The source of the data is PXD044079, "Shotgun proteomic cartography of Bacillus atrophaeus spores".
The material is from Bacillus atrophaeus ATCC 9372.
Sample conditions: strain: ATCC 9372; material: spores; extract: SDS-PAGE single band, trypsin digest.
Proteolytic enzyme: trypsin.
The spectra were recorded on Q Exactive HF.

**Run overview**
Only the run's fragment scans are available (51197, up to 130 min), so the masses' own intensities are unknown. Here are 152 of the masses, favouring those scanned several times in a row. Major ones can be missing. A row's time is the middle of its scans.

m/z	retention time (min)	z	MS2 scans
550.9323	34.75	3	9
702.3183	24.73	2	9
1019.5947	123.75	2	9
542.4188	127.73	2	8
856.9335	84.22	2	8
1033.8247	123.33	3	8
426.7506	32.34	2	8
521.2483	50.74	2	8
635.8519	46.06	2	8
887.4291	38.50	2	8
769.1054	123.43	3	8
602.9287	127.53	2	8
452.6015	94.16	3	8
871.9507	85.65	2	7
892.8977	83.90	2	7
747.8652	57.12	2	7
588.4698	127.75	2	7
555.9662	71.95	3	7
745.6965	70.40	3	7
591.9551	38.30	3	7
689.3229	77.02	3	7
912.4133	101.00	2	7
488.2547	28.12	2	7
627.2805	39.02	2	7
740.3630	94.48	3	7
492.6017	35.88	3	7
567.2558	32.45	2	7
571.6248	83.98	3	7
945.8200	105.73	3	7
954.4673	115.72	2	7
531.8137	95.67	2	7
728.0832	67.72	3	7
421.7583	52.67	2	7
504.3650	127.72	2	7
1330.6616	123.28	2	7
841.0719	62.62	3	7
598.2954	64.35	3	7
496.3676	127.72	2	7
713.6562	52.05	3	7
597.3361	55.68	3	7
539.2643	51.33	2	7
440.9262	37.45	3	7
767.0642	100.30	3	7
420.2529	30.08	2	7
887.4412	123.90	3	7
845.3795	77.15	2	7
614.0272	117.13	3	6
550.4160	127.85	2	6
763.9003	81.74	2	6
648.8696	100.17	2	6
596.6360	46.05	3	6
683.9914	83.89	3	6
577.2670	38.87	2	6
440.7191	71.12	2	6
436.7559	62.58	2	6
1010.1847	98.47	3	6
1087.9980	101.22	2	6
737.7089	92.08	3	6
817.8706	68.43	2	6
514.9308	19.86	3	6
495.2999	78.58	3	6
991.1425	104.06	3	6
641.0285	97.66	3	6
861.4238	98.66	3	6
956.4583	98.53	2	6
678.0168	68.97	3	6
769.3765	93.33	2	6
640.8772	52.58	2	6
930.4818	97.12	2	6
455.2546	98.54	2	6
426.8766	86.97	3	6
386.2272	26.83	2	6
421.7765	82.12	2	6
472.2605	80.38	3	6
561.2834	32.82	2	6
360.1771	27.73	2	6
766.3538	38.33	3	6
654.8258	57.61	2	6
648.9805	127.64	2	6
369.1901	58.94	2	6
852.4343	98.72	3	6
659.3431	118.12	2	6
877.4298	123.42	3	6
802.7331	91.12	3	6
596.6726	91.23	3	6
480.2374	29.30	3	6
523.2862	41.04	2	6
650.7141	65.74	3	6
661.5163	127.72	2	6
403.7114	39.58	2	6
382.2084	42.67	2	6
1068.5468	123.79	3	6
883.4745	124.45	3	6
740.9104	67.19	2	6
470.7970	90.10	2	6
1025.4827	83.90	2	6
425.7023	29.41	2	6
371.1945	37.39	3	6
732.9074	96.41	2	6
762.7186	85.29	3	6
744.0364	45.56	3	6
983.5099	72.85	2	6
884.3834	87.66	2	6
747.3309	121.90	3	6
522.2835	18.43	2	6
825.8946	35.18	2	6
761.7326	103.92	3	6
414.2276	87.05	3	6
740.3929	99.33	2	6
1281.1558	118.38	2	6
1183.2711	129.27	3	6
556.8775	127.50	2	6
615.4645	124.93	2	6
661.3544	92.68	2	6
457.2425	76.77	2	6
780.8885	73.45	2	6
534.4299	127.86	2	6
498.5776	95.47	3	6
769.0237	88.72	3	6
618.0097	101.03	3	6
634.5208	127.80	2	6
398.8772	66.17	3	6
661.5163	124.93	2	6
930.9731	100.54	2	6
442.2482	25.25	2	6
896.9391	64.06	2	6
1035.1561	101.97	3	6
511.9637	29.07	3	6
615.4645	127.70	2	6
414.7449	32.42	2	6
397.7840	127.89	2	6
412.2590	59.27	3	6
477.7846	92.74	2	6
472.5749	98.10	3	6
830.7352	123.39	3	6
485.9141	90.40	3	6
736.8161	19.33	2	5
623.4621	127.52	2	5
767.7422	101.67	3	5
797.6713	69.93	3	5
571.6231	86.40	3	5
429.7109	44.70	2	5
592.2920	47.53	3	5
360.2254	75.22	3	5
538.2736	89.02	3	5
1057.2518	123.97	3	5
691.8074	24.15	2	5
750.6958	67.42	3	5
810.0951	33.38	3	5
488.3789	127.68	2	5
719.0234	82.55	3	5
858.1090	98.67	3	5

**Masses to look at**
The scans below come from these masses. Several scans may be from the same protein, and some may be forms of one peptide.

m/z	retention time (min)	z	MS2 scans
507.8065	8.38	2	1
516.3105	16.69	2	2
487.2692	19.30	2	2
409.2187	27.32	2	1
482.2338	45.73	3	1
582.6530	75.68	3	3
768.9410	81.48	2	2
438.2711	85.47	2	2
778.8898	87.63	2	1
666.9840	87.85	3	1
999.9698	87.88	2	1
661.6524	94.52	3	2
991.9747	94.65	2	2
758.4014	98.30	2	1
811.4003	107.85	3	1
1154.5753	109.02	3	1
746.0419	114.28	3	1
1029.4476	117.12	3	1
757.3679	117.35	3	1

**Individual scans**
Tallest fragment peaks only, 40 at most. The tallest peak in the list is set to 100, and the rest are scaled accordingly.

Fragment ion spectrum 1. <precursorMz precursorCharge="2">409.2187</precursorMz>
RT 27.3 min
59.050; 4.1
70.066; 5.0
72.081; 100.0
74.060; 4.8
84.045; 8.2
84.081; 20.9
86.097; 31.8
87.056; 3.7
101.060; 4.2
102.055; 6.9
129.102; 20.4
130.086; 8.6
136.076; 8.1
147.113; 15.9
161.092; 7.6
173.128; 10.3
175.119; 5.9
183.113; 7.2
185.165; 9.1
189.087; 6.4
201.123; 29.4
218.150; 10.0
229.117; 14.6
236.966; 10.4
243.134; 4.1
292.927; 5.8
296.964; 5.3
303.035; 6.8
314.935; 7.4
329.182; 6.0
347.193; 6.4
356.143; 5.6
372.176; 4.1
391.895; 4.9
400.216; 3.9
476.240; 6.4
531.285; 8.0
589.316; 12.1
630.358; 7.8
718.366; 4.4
Best hit: VEIEEAK
Confidence: 99%
Peak labels:
- Imm-V, 72.081
- Imm-E-18, 84.045
- Imm-K-17, 84.081
- Imm-L/I, 86.097
- Imm-E, 102.055
- y1-18, 129.102
- y1-17, 130.086
- y1, 147.113
- a2, 201.123
- y2, 218.150
- b2, 229.117
- internal EI, 243.134
- y3-18, 329.182
- y3, 347.193
- internal EIE, 372.176
- p-18^2+, 400.216
- y4, 476.240
- y5, 589.316
- y6, 718.366

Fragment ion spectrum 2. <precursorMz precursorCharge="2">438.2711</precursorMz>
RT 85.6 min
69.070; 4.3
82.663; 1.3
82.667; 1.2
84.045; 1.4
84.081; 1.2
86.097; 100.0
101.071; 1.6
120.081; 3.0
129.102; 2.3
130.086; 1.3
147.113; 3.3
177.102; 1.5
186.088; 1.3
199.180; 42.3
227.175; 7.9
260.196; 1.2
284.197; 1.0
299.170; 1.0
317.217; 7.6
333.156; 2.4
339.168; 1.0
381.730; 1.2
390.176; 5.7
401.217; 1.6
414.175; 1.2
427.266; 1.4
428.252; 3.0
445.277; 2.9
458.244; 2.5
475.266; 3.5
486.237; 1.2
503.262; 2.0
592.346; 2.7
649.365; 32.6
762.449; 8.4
Best hit: ILGFQGLK
Confidence: 99%
Peak labels:
- Imm-Q-17, 84.045
- Imm-K-17, 84.081
- Imm-L/I, 86.097
- Imm-Q, 101.071
- Imm-F, 120.081
- y1-18, 129.102
- y1-17, 130.086
- y1, 147.113
- internal QG, 186.088
- a2, 199.180
- b2, 227.175
- y2, 260.196
- b3, 284.197
- internal QGL, 299.170
- y3, 317.217
- internal GFQ, 333.156
- y7^2+, 381.730
- internal GFQG, 390.176
- y4-18, 427.266
- y4-17, 428.252
- y4, 445.277
- y5, 592.346
- y6, 649.365
- y7, 762.449

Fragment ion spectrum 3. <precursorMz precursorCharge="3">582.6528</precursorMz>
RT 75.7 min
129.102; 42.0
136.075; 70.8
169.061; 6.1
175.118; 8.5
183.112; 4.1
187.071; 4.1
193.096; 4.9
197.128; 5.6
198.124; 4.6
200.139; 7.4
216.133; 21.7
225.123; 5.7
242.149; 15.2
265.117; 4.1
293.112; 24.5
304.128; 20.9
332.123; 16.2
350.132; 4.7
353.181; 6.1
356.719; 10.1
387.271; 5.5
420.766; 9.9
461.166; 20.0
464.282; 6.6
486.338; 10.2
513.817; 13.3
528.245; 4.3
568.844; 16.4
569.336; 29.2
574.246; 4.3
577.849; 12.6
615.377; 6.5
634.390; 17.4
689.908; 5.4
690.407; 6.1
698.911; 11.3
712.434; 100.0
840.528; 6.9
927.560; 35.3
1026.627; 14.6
Best hit: EGYELQVSKPEVIVR
Confidence: 99%
Peak labels:
- Imm-Y, 136.075
- b2-18, 169.061
- y1, 175.118
- b2, 187.071
- internal SK-18, 198.124
- internal SK, 216.133
- internal LQ, 242.149
- internal YE-28, 265.117
- internal YE, 293.112
- b3-18, 332.123
- b3, 350.132
- y6^2+, 356.719
- y3, 387.271
- y7^2+, 420.766
- b4-18, 461.166
- y8^2+, 464.282
- y4, 486.338
- y9^2+, 513.817
- y10-18^2+, 568.844
- y10-17^2+, 569.336
- b5-18, 574.246
- y10^2+, 577.849
- y5, 615.377
- y11^2+, 634.390
- y12-18^2+, 689.908
- y12-18^2+ isotope, 690.407
- y12^2+, 698.911
- y6, 712.434
- y7, 840.528
- y8, 927.560
- y9, 1026.627

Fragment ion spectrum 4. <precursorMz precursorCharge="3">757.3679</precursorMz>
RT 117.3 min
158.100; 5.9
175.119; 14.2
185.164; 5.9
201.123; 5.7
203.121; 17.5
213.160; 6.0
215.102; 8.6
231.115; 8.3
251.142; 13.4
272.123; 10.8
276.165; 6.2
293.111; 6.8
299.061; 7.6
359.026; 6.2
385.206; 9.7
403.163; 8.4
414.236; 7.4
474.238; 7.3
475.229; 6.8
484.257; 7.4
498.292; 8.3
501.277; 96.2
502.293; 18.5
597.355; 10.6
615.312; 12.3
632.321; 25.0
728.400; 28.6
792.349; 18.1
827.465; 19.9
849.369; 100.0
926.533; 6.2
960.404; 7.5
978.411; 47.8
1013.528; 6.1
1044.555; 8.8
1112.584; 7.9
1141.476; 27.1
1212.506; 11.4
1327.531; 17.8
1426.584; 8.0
Best hit: M[Oxidation]VDGVLLVVDAYEGC[Carbamidomethyl]MPQTR selected as M+1
Confidence: 90%
Peak labels:
- y1, 175.119
- internal VL-28, 185.164
- internal VL, 213.160
- internal VD, 215.102
- y4^2+, 251.142
- internal VDG, 272.123
- y2, 276.165
- internal YE, 293.111
- internal DGVL, 385.206
- y4-17, 484.257
- y4, 501.277
- y5, 632.321
- y6, 792.349
- y7, 849.369
- y8-18, 960.404
- y8, 978.411
- y9, 1141.476
- y10, 1212.506
- y11, 1327.531

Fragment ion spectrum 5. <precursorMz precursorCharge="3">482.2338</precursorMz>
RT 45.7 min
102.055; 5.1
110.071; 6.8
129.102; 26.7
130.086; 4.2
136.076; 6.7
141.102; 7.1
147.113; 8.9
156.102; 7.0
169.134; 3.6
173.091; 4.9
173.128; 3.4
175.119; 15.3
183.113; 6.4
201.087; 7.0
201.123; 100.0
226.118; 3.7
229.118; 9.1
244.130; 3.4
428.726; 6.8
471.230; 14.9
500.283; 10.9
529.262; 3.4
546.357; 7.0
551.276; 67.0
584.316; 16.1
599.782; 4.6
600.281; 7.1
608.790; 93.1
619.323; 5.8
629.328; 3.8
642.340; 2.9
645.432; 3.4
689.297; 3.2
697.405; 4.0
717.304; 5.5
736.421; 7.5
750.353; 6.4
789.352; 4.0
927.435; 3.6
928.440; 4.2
Best hit: DIDGVRC[Carbamidomethyl]EPVER
Confidence: 99%
Peak labels:
- Imm-E, 102.055
- y1, 175.119
- a2, 201.123
- b2, 229.118
- y4, 500.283
- y9^2+, 551.276
- y10-18^2+, 599.782
- y10-17^2+, 600.281
- y10^2+, 608.790
- y5, 629.328
- y6, 789.352

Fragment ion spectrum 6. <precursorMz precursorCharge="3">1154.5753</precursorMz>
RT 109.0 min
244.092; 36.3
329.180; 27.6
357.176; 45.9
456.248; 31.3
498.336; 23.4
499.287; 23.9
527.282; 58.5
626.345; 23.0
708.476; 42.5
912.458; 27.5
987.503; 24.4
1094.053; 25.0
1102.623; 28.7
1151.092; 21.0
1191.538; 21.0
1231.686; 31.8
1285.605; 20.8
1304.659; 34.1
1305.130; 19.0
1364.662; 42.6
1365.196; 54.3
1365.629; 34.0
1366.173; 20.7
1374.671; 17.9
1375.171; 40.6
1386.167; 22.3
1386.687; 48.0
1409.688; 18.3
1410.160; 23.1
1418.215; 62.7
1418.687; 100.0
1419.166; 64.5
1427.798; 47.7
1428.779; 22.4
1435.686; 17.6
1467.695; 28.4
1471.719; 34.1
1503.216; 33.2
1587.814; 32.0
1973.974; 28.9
Best hit: AGDLVAVSGM[Oxidation]EDINVGETVC[Carbamidomethyl]PVEHQEPLPILR selected as M+1
Confidence: 85%
Peak labels:
- b3, 244.092
- a4, 329.180
- b4, 357.176
- b5, 456.248
- y4, 498.336
- a6, 499.287
- b6, 527.282
- b7, 626.345
- y6, 708.476
- y17^2+, 987.503
- y19^2+, 1094.053
- y9, 1102.623
- y10, 1231.686
- y24-17^2+, 1366.173
- y24^2+, 1374.671
- y24^2+ isotope, 1375.171
- y25-17^2+, 1409.688
- y12, 1427.798
- y26^2+, 1467.695
- y27^2+, 1503.216
- y13, 1587.814
- y17, 1973.974

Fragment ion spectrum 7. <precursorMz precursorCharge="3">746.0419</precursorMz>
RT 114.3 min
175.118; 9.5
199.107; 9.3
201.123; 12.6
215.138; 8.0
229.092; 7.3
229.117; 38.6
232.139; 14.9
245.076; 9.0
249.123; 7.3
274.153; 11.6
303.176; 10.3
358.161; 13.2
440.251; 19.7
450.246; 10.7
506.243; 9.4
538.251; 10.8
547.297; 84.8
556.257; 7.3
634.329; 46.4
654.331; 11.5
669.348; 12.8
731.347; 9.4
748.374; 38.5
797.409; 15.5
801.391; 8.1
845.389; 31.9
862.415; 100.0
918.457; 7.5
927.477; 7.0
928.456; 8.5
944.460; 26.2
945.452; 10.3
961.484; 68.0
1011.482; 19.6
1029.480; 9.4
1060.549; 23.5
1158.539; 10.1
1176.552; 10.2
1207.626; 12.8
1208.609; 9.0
Best hit: IDEPTLQMTFVVNNSPFAGR
Confidence: 99%
Peak labels:
- y1, 175.118
- internal PT, 199.107
- a2, 201.123
- internal TL, 215.138
- internal NN, 229.092
- b2, 229.117
- y2, 232.139
- internal DE, 245.076
- internal TF, 249.123
- y5^2+, 274.153
- y3, 303.176
- b3, 358.161
- internal PTLQ, 440.251
- y4, 450.246
- b5-18, 538.251
- y5, 547.297
- b5, 556.257
- y6, 634.329
- b6, 669.348
- y7-17, 731.347
- y7, 748.374
- b7, 797.409
- y8-17, 845.389
- y8, 862.415
- b8, 928.456
- y9-17, 944.460
- y9, 961.484
- b9-18, 1011.482
- b9, 1029.480
- y10, 1060.549
- b10-18, 1158.539
- b10, 1176.552
- y11, 1207.626

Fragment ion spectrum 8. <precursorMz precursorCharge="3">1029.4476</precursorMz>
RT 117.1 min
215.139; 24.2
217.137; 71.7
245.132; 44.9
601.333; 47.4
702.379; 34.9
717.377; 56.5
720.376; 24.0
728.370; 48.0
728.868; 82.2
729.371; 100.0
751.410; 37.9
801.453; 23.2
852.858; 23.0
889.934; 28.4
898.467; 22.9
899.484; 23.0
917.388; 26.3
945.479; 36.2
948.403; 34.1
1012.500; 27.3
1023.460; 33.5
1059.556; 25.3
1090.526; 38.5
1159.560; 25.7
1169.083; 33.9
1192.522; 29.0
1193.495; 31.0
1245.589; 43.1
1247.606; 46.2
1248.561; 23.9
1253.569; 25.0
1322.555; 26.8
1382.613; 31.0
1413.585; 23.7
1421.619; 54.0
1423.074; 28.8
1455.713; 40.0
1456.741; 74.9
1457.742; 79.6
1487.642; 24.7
Best hit: IMSLEESLEYLNEDEYC[Carbamidomethyl]EVTPESIR, carrying a potassium ion in place of a proton (+37.956 Da) at an undetermined site
Confidence: 40%
Peak labels:
- a2, 217.137
- b2, 245.132
- y5, 601.333
- y6, 702.379
- y7, 801.453
- p-18^3+, 1023.460
- y9, 1090.526
- y19^2+, 1192.522
- y10, 1253.569
- y11, 1382.613
- y23^2+, 1421.619

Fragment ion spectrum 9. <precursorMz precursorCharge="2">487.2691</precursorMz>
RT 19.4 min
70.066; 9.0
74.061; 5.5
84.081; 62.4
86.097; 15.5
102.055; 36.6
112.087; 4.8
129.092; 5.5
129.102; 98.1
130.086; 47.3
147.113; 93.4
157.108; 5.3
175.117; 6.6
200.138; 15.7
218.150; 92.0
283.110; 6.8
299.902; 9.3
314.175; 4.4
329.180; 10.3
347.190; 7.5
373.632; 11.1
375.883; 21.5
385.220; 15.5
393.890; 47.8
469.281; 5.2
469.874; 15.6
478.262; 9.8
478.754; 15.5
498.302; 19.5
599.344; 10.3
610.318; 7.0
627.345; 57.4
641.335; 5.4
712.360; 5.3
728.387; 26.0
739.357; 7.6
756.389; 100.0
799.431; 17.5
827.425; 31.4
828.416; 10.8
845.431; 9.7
Against scan 1, this peptide measures about 156.10 Da heavier. The peaks in common include that scan's y1, y2 and y3. Moved by the same mass: that scan's b2 to 385.220 (b3 here).
Best hit: RVEIEEAK
Confidence: 99%
Peak labels:
- Imm-K-17, 84.081
- Imm-L/I, 86.097
- Imm-E, 102.055
- Imm-R-17, 112.087
- y1-18, 129.102
- y1-17, 130.086
- y1, 147.113
- y2-18, 200.138
- y2, 218.150
- b5^2+, 314.175
- y3-18, 329.180
- y3, 347.190
- b3, 385.220
- p-18^2+, 478.262
- p-17^2+, 478.754
- b4, 498.302
- b5-17, 610.318
- b5, 627.345
- b6-17, 739.357
- b6, 756.389
- a7, 799.431
- b7, 827.425

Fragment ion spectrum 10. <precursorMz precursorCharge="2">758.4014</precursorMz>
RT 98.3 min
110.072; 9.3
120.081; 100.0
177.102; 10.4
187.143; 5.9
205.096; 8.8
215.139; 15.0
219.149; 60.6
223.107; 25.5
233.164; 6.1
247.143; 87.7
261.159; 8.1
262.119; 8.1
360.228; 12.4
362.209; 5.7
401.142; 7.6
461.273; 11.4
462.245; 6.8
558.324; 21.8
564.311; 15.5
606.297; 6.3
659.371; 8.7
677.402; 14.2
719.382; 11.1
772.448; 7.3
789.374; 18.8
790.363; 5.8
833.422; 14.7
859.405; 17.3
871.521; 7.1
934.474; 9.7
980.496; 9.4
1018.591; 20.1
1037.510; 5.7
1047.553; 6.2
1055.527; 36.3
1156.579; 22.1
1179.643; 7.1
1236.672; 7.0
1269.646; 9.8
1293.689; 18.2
Best hit: unassigned

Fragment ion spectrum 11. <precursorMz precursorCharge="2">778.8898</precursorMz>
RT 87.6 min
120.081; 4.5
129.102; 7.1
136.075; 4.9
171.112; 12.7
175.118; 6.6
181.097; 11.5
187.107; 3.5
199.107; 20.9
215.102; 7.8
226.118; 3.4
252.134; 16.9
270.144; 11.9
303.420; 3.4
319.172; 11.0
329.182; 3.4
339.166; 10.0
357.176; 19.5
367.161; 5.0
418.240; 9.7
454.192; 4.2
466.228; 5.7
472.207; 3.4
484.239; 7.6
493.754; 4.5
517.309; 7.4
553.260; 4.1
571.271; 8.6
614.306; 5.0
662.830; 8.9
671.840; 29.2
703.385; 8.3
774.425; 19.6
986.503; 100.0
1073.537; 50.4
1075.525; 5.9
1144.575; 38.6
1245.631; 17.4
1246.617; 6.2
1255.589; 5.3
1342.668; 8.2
Best hit: VDPTASPDAWVVSGR
Confidence: 99%
Peak labels:
- internal PT-28, 171.112
- y1, 175.118
- internal PT-18, 181.097
- a2, 187.107
- internal PT, 199.107
- b2, 215.102
- internal PTA-18, 252.134
- internal PTA, 270.144
- y3, 319.172
- internal PTAS, 357.176
- y4, 418.240
- b5-18, 466.228
- b5, 484.239
- y9^2+, 493.754
- y5, 517.309
- b6-18, 553.260
- b6, 571.271
- y12-18^2+, 614.306
- y13-18^2+, 662.830
- y13^2+, 671.840
- y6, 703.385
- y7, 774.425
- y9, 986.503
- y10, 1073.537
- y11, 1144.575
- y12, 1245.631
- y13, 1342.668

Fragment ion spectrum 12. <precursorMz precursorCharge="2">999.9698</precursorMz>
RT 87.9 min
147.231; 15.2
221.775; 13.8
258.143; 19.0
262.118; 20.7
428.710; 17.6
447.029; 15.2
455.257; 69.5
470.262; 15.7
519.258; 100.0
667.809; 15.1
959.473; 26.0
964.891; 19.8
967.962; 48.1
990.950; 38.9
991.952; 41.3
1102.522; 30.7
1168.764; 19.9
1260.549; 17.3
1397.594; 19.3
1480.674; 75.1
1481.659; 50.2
Best hit: GFGILNHTFDSYQPM[Oxidation]QK
Confidence: 90%
Peak labels:
- y2-17, 258.143
- b3, 262.118
- y4-64, 455.257
- y4, 519.258
- b12-18^2+, 667.809
- p-64^2+, 967.962
- p-18^2+, 990.950
- b10, 1102.522
- y10, 1260.549
- y11, 1397.594
- b13, 1480.674

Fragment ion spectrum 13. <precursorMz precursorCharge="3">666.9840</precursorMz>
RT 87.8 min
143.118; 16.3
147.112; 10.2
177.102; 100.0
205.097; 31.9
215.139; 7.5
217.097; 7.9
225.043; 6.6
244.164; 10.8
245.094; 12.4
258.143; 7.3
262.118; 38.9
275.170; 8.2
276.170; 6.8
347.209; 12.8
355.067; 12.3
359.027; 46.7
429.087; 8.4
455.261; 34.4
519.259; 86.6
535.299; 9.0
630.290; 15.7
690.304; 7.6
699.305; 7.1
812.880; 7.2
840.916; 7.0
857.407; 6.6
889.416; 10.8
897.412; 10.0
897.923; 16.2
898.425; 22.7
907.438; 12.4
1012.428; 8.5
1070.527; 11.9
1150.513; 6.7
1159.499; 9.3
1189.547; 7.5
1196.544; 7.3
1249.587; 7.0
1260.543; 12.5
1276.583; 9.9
Same neutral mass as scan 12, at another charge and at about the same time. The peaks in common include scan 12's b3, y4 and y10.
Best hit: GFGILNHTFDSYQPM[Oxidation]QK
Confidence: 99%
Peak labels:
- y1, 147.112
- a2, 177.102
- b2, 205.097
- internal PM[Oxidation], 245.094
- y2-17, 258.143
- b3, 262.118
- y2, 275.170
- y4-64, 455.261
- y4, 519.259
- y5-17, 630.290
- y11-18^2+, 690.304
- y11^2+, 699.305
- y13^2+, 812.880
- y15-17^2+, 889.416
- y7, 897.412
- y15^2+, 897.923
- y15^2+ isotope, 898.425
- y8, 1012.428
- y9, 1159.499
- b11, 1189.547
- y10, 1260.543

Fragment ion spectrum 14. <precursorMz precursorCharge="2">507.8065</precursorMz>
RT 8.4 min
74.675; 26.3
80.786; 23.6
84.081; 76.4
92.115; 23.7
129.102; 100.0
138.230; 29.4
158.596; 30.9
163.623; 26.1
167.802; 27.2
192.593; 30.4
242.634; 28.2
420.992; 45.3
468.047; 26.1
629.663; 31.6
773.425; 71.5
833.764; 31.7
Best hit: KILNKNER
Confidence: 60%
Peak labels:
- Imm-K-17, 84.081
- y6, 773.425

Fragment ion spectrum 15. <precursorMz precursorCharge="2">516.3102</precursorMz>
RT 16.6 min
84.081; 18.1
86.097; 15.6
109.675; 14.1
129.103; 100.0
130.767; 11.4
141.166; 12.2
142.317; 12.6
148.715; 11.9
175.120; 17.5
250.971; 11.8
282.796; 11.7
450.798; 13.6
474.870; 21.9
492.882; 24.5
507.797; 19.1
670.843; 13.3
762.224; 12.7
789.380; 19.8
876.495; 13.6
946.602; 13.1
Best hit: KHLDHILR
Confidence: 55%
Peak labels:
- Imm-K-17, 84.081
- Imm-L/I, 86.097
- y1, 175.120
- p-17^2+, 507.797

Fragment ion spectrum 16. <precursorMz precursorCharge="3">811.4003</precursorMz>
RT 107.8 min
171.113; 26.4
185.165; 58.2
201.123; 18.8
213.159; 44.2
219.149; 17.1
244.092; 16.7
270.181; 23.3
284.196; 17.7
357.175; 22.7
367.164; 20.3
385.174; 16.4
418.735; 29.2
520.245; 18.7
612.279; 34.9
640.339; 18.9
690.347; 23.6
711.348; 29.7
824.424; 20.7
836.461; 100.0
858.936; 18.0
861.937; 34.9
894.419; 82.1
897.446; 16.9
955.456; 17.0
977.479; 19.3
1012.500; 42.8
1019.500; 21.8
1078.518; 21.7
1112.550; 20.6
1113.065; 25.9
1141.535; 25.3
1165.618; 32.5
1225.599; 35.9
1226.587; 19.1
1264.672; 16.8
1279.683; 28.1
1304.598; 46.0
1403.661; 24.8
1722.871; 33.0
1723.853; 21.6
Best hit: GVIFVEPGTEVYEGMIVGEHNR
Confidence: 90%
Peak labels:
- b3, 270.181
- y5, 612.279
- y6, 711.348
- y7, 824.424
- y16^2+, 894.419
- y8, 955.456
- y9, 1012.500
- y10, 1141.535
- y11, 1304.598
- y12, 1403.661

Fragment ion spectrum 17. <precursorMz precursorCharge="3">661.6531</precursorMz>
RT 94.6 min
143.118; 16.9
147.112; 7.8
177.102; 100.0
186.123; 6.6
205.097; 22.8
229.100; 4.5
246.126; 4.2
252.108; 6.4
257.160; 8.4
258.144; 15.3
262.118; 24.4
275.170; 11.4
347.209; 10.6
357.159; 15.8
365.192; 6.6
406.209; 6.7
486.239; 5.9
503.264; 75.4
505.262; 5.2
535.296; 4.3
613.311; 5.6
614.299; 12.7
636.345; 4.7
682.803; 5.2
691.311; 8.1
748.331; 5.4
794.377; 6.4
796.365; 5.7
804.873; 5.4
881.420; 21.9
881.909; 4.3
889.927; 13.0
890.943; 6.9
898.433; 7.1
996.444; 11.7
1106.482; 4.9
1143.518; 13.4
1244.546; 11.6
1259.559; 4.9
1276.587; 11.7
Relative to scan 12, the neutral mass is about 15.99 Da lighter. The peaks in common include scan 12's b3. Moved by the same mass: that scan's y4 to 503.264, y10 to 1244.546.
Best hit: GFGILNHTFDSYQPMQK
Confidence: 99%
Peak labels:
- y1, 147.112
- a2, 177.102
- b2, 205.097
- internal PM, 229.100
- internal NH, 252.108
- y2-18, 257.160
- y2-17, 258.144
- b3, 262.118
- y2, 275.170
- internal QPM, 357.159
- internal LNH, 365.192
- y3, 406.209
- y4-17, 486.239
- y4, 503.264
- y5-17, 614.299
- y11-17^2+, 682.803
- y11^2+, 691.311
- y12^2+, 748.331
- y6, 794.377
- y13-17^2+, 796.365
- y13^2+, 804.873
- y7, 881.420
- y15^2+, 889.927
- y8, 996.444
- y9, 1143.518
- y10, 1244.546

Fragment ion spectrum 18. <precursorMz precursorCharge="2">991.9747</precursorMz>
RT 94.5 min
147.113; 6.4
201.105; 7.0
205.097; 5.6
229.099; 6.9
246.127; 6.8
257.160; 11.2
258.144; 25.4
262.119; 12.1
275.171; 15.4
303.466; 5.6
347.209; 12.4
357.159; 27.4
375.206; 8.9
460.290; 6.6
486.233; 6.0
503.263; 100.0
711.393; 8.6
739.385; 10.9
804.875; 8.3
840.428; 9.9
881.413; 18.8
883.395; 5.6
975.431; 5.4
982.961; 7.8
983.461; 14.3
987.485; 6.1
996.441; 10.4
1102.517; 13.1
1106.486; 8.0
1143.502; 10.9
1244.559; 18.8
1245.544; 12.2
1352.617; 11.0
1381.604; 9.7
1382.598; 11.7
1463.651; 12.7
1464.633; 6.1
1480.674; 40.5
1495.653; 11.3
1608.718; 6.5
The same neutral mass as scan 17, in a different charge state and at about the same time. The peaks in common include scan 17's y1, y2, y4, y7, y8, y9, y10 and y13^2+.
Best hit: GFGILNHTFDSYQPMQK
Confidence: 99%
Peak labels:
- y1, 147.113
- internal PM-28, 201.105
- b2, 205.097
- internal PM, 229.099
- y2-18, 257.160
- y2-17, 258.144
- b3, 262.119
- y2, 275.171
- a4, 347.209
- internal QPM, 357.159
- b4, 375.206
- y4-17, 486.233
- y4, 503.263
- a7, 711.393
- b7, 739.385
- y13^2+, 804.875
- b8, 840.428
- y7, 881.413
- p-18^2+, 982.961
- p-17^2+, 983.461
- y8, 996.441
- b10, 1102.517
- y9, 1143.502
- y10, 1244.559
- b12, 1352.617
- y11, 1381.604
- y11 isotope, 1382.598
- b13-17, 1463.651
- b13, 1480.674
- y12, 1495.653
- y13, 1608.718

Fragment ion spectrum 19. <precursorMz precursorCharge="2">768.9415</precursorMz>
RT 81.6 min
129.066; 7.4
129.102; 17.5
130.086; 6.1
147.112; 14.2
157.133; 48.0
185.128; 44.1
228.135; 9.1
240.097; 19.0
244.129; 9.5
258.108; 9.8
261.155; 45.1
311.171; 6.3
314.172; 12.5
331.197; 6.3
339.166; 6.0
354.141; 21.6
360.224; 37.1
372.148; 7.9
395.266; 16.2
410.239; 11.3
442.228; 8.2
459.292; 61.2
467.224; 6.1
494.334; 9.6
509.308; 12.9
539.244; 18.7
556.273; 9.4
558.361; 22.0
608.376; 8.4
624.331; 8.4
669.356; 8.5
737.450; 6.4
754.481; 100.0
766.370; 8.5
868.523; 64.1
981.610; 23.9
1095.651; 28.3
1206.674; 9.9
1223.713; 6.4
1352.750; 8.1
Best hit: ALEQNLNPVVVVNK
Confidence: 99%
Peak labels:
- y1-18, 129.102
- y1-17, 130.086
- y1, 147.112
- a2, 157.133
- b2, 185.128
- internal NL, 228.135
- internal EQ-18, 240.097
- y2-17, 244.129
- internal EQ, 258.108
- y2, 261.155
- internal NPV, 311.171
- b3, 314.172
- internal EQN-18, 354.141
- y3, 360.224
- internal EQN, 372.148
- internal PVVV, 395.266
- internal NPVV, 410.239
- b4, 442.228
- y4, 459.292
- internal PVVVV, 494.334
- b5-17, 539.244
- b5, 556.273
- y5, 558.361
- internal PVVVVN, 608.376
- b6, 669.356
- y7-17, 737.450
- y7, 754.481
- b7-17, 766.370
- y8, 868.523
- y9, 981.610
- y10, 1095.651
- y11-17, 1206.674
- y11, 1223.713
- y12, 1352.750

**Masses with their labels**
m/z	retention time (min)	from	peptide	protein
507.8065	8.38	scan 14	KILNKNER (uncertain)	bipA, if the peptide is right
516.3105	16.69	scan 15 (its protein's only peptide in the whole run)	KHLDHILR (uncertain)	Lipoprotein (A0ABN3ZF26), if the peptide is right (rests on one peptide)
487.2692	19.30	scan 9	RVEIEEAK	bipA
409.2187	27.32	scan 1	VEIEEAK	bipA
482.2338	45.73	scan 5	DIDGVRC[Carbamidomethyl]EPVER	bipA
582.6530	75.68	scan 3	EGYELQVSKPEVIVR	bipA
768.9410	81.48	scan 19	ALEQNLNPVVVVNK	bipA
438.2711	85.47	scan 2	ILGFQGLK	bipA
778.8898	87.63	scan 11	VDPTASPDAWVVSGR	bipA
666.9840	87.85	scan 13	GFGILNHTFDSYQPM[Oxidation]QK	bipA
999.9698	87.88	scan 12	GFGILNHTFDSYQPM[Oxidation]QK	bipA
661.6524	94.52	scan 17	GFGILNHTFDSYQPMQK	bipA
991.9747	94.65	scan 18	GFGILNHTFDSYQPMQK	bipA
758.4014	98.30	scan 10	unlabelled	-
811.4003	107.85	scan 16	GVIFVEPGTEVYEGMIVGEHNR	bipA
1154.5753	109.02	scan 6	AGDLVAVSGM[Oxidation]EDINVGETVC[Carbamidomethyl]PVEHQEPLPILR selected as M+1	bipA
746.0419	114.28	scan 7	IDEPTLQMTFVVNNSPFAGR	bipA
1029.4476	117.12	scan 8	IMSLEESLEYLNEDEYC[Carbamidomethyl]EVTPESIR + a potassium ion in place of a proton (+37.956 Da) (site open) (only a guess)	bipA, if the peptide is right
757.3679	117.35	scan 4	M[Oxidation]VDGVLLVVDAYEGC[Carbamidomethyl]MPQTR selected as M+1	bipA

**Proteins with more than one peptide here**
- Scans 1, 2, 3, 4, 5, 6, 7, 9, 11, 12, 13, 16, 17, 18 and 19: 12 peptides of Large ribosomal subunit assembly factor BipA (bipA, A0ABM5LW21). These scans cover residues 93-112, 118-131, 256-323, 349-363, 378-404, 463-479 and 510-531 of its 612 residues. Scans 8 and 14 may belong here too.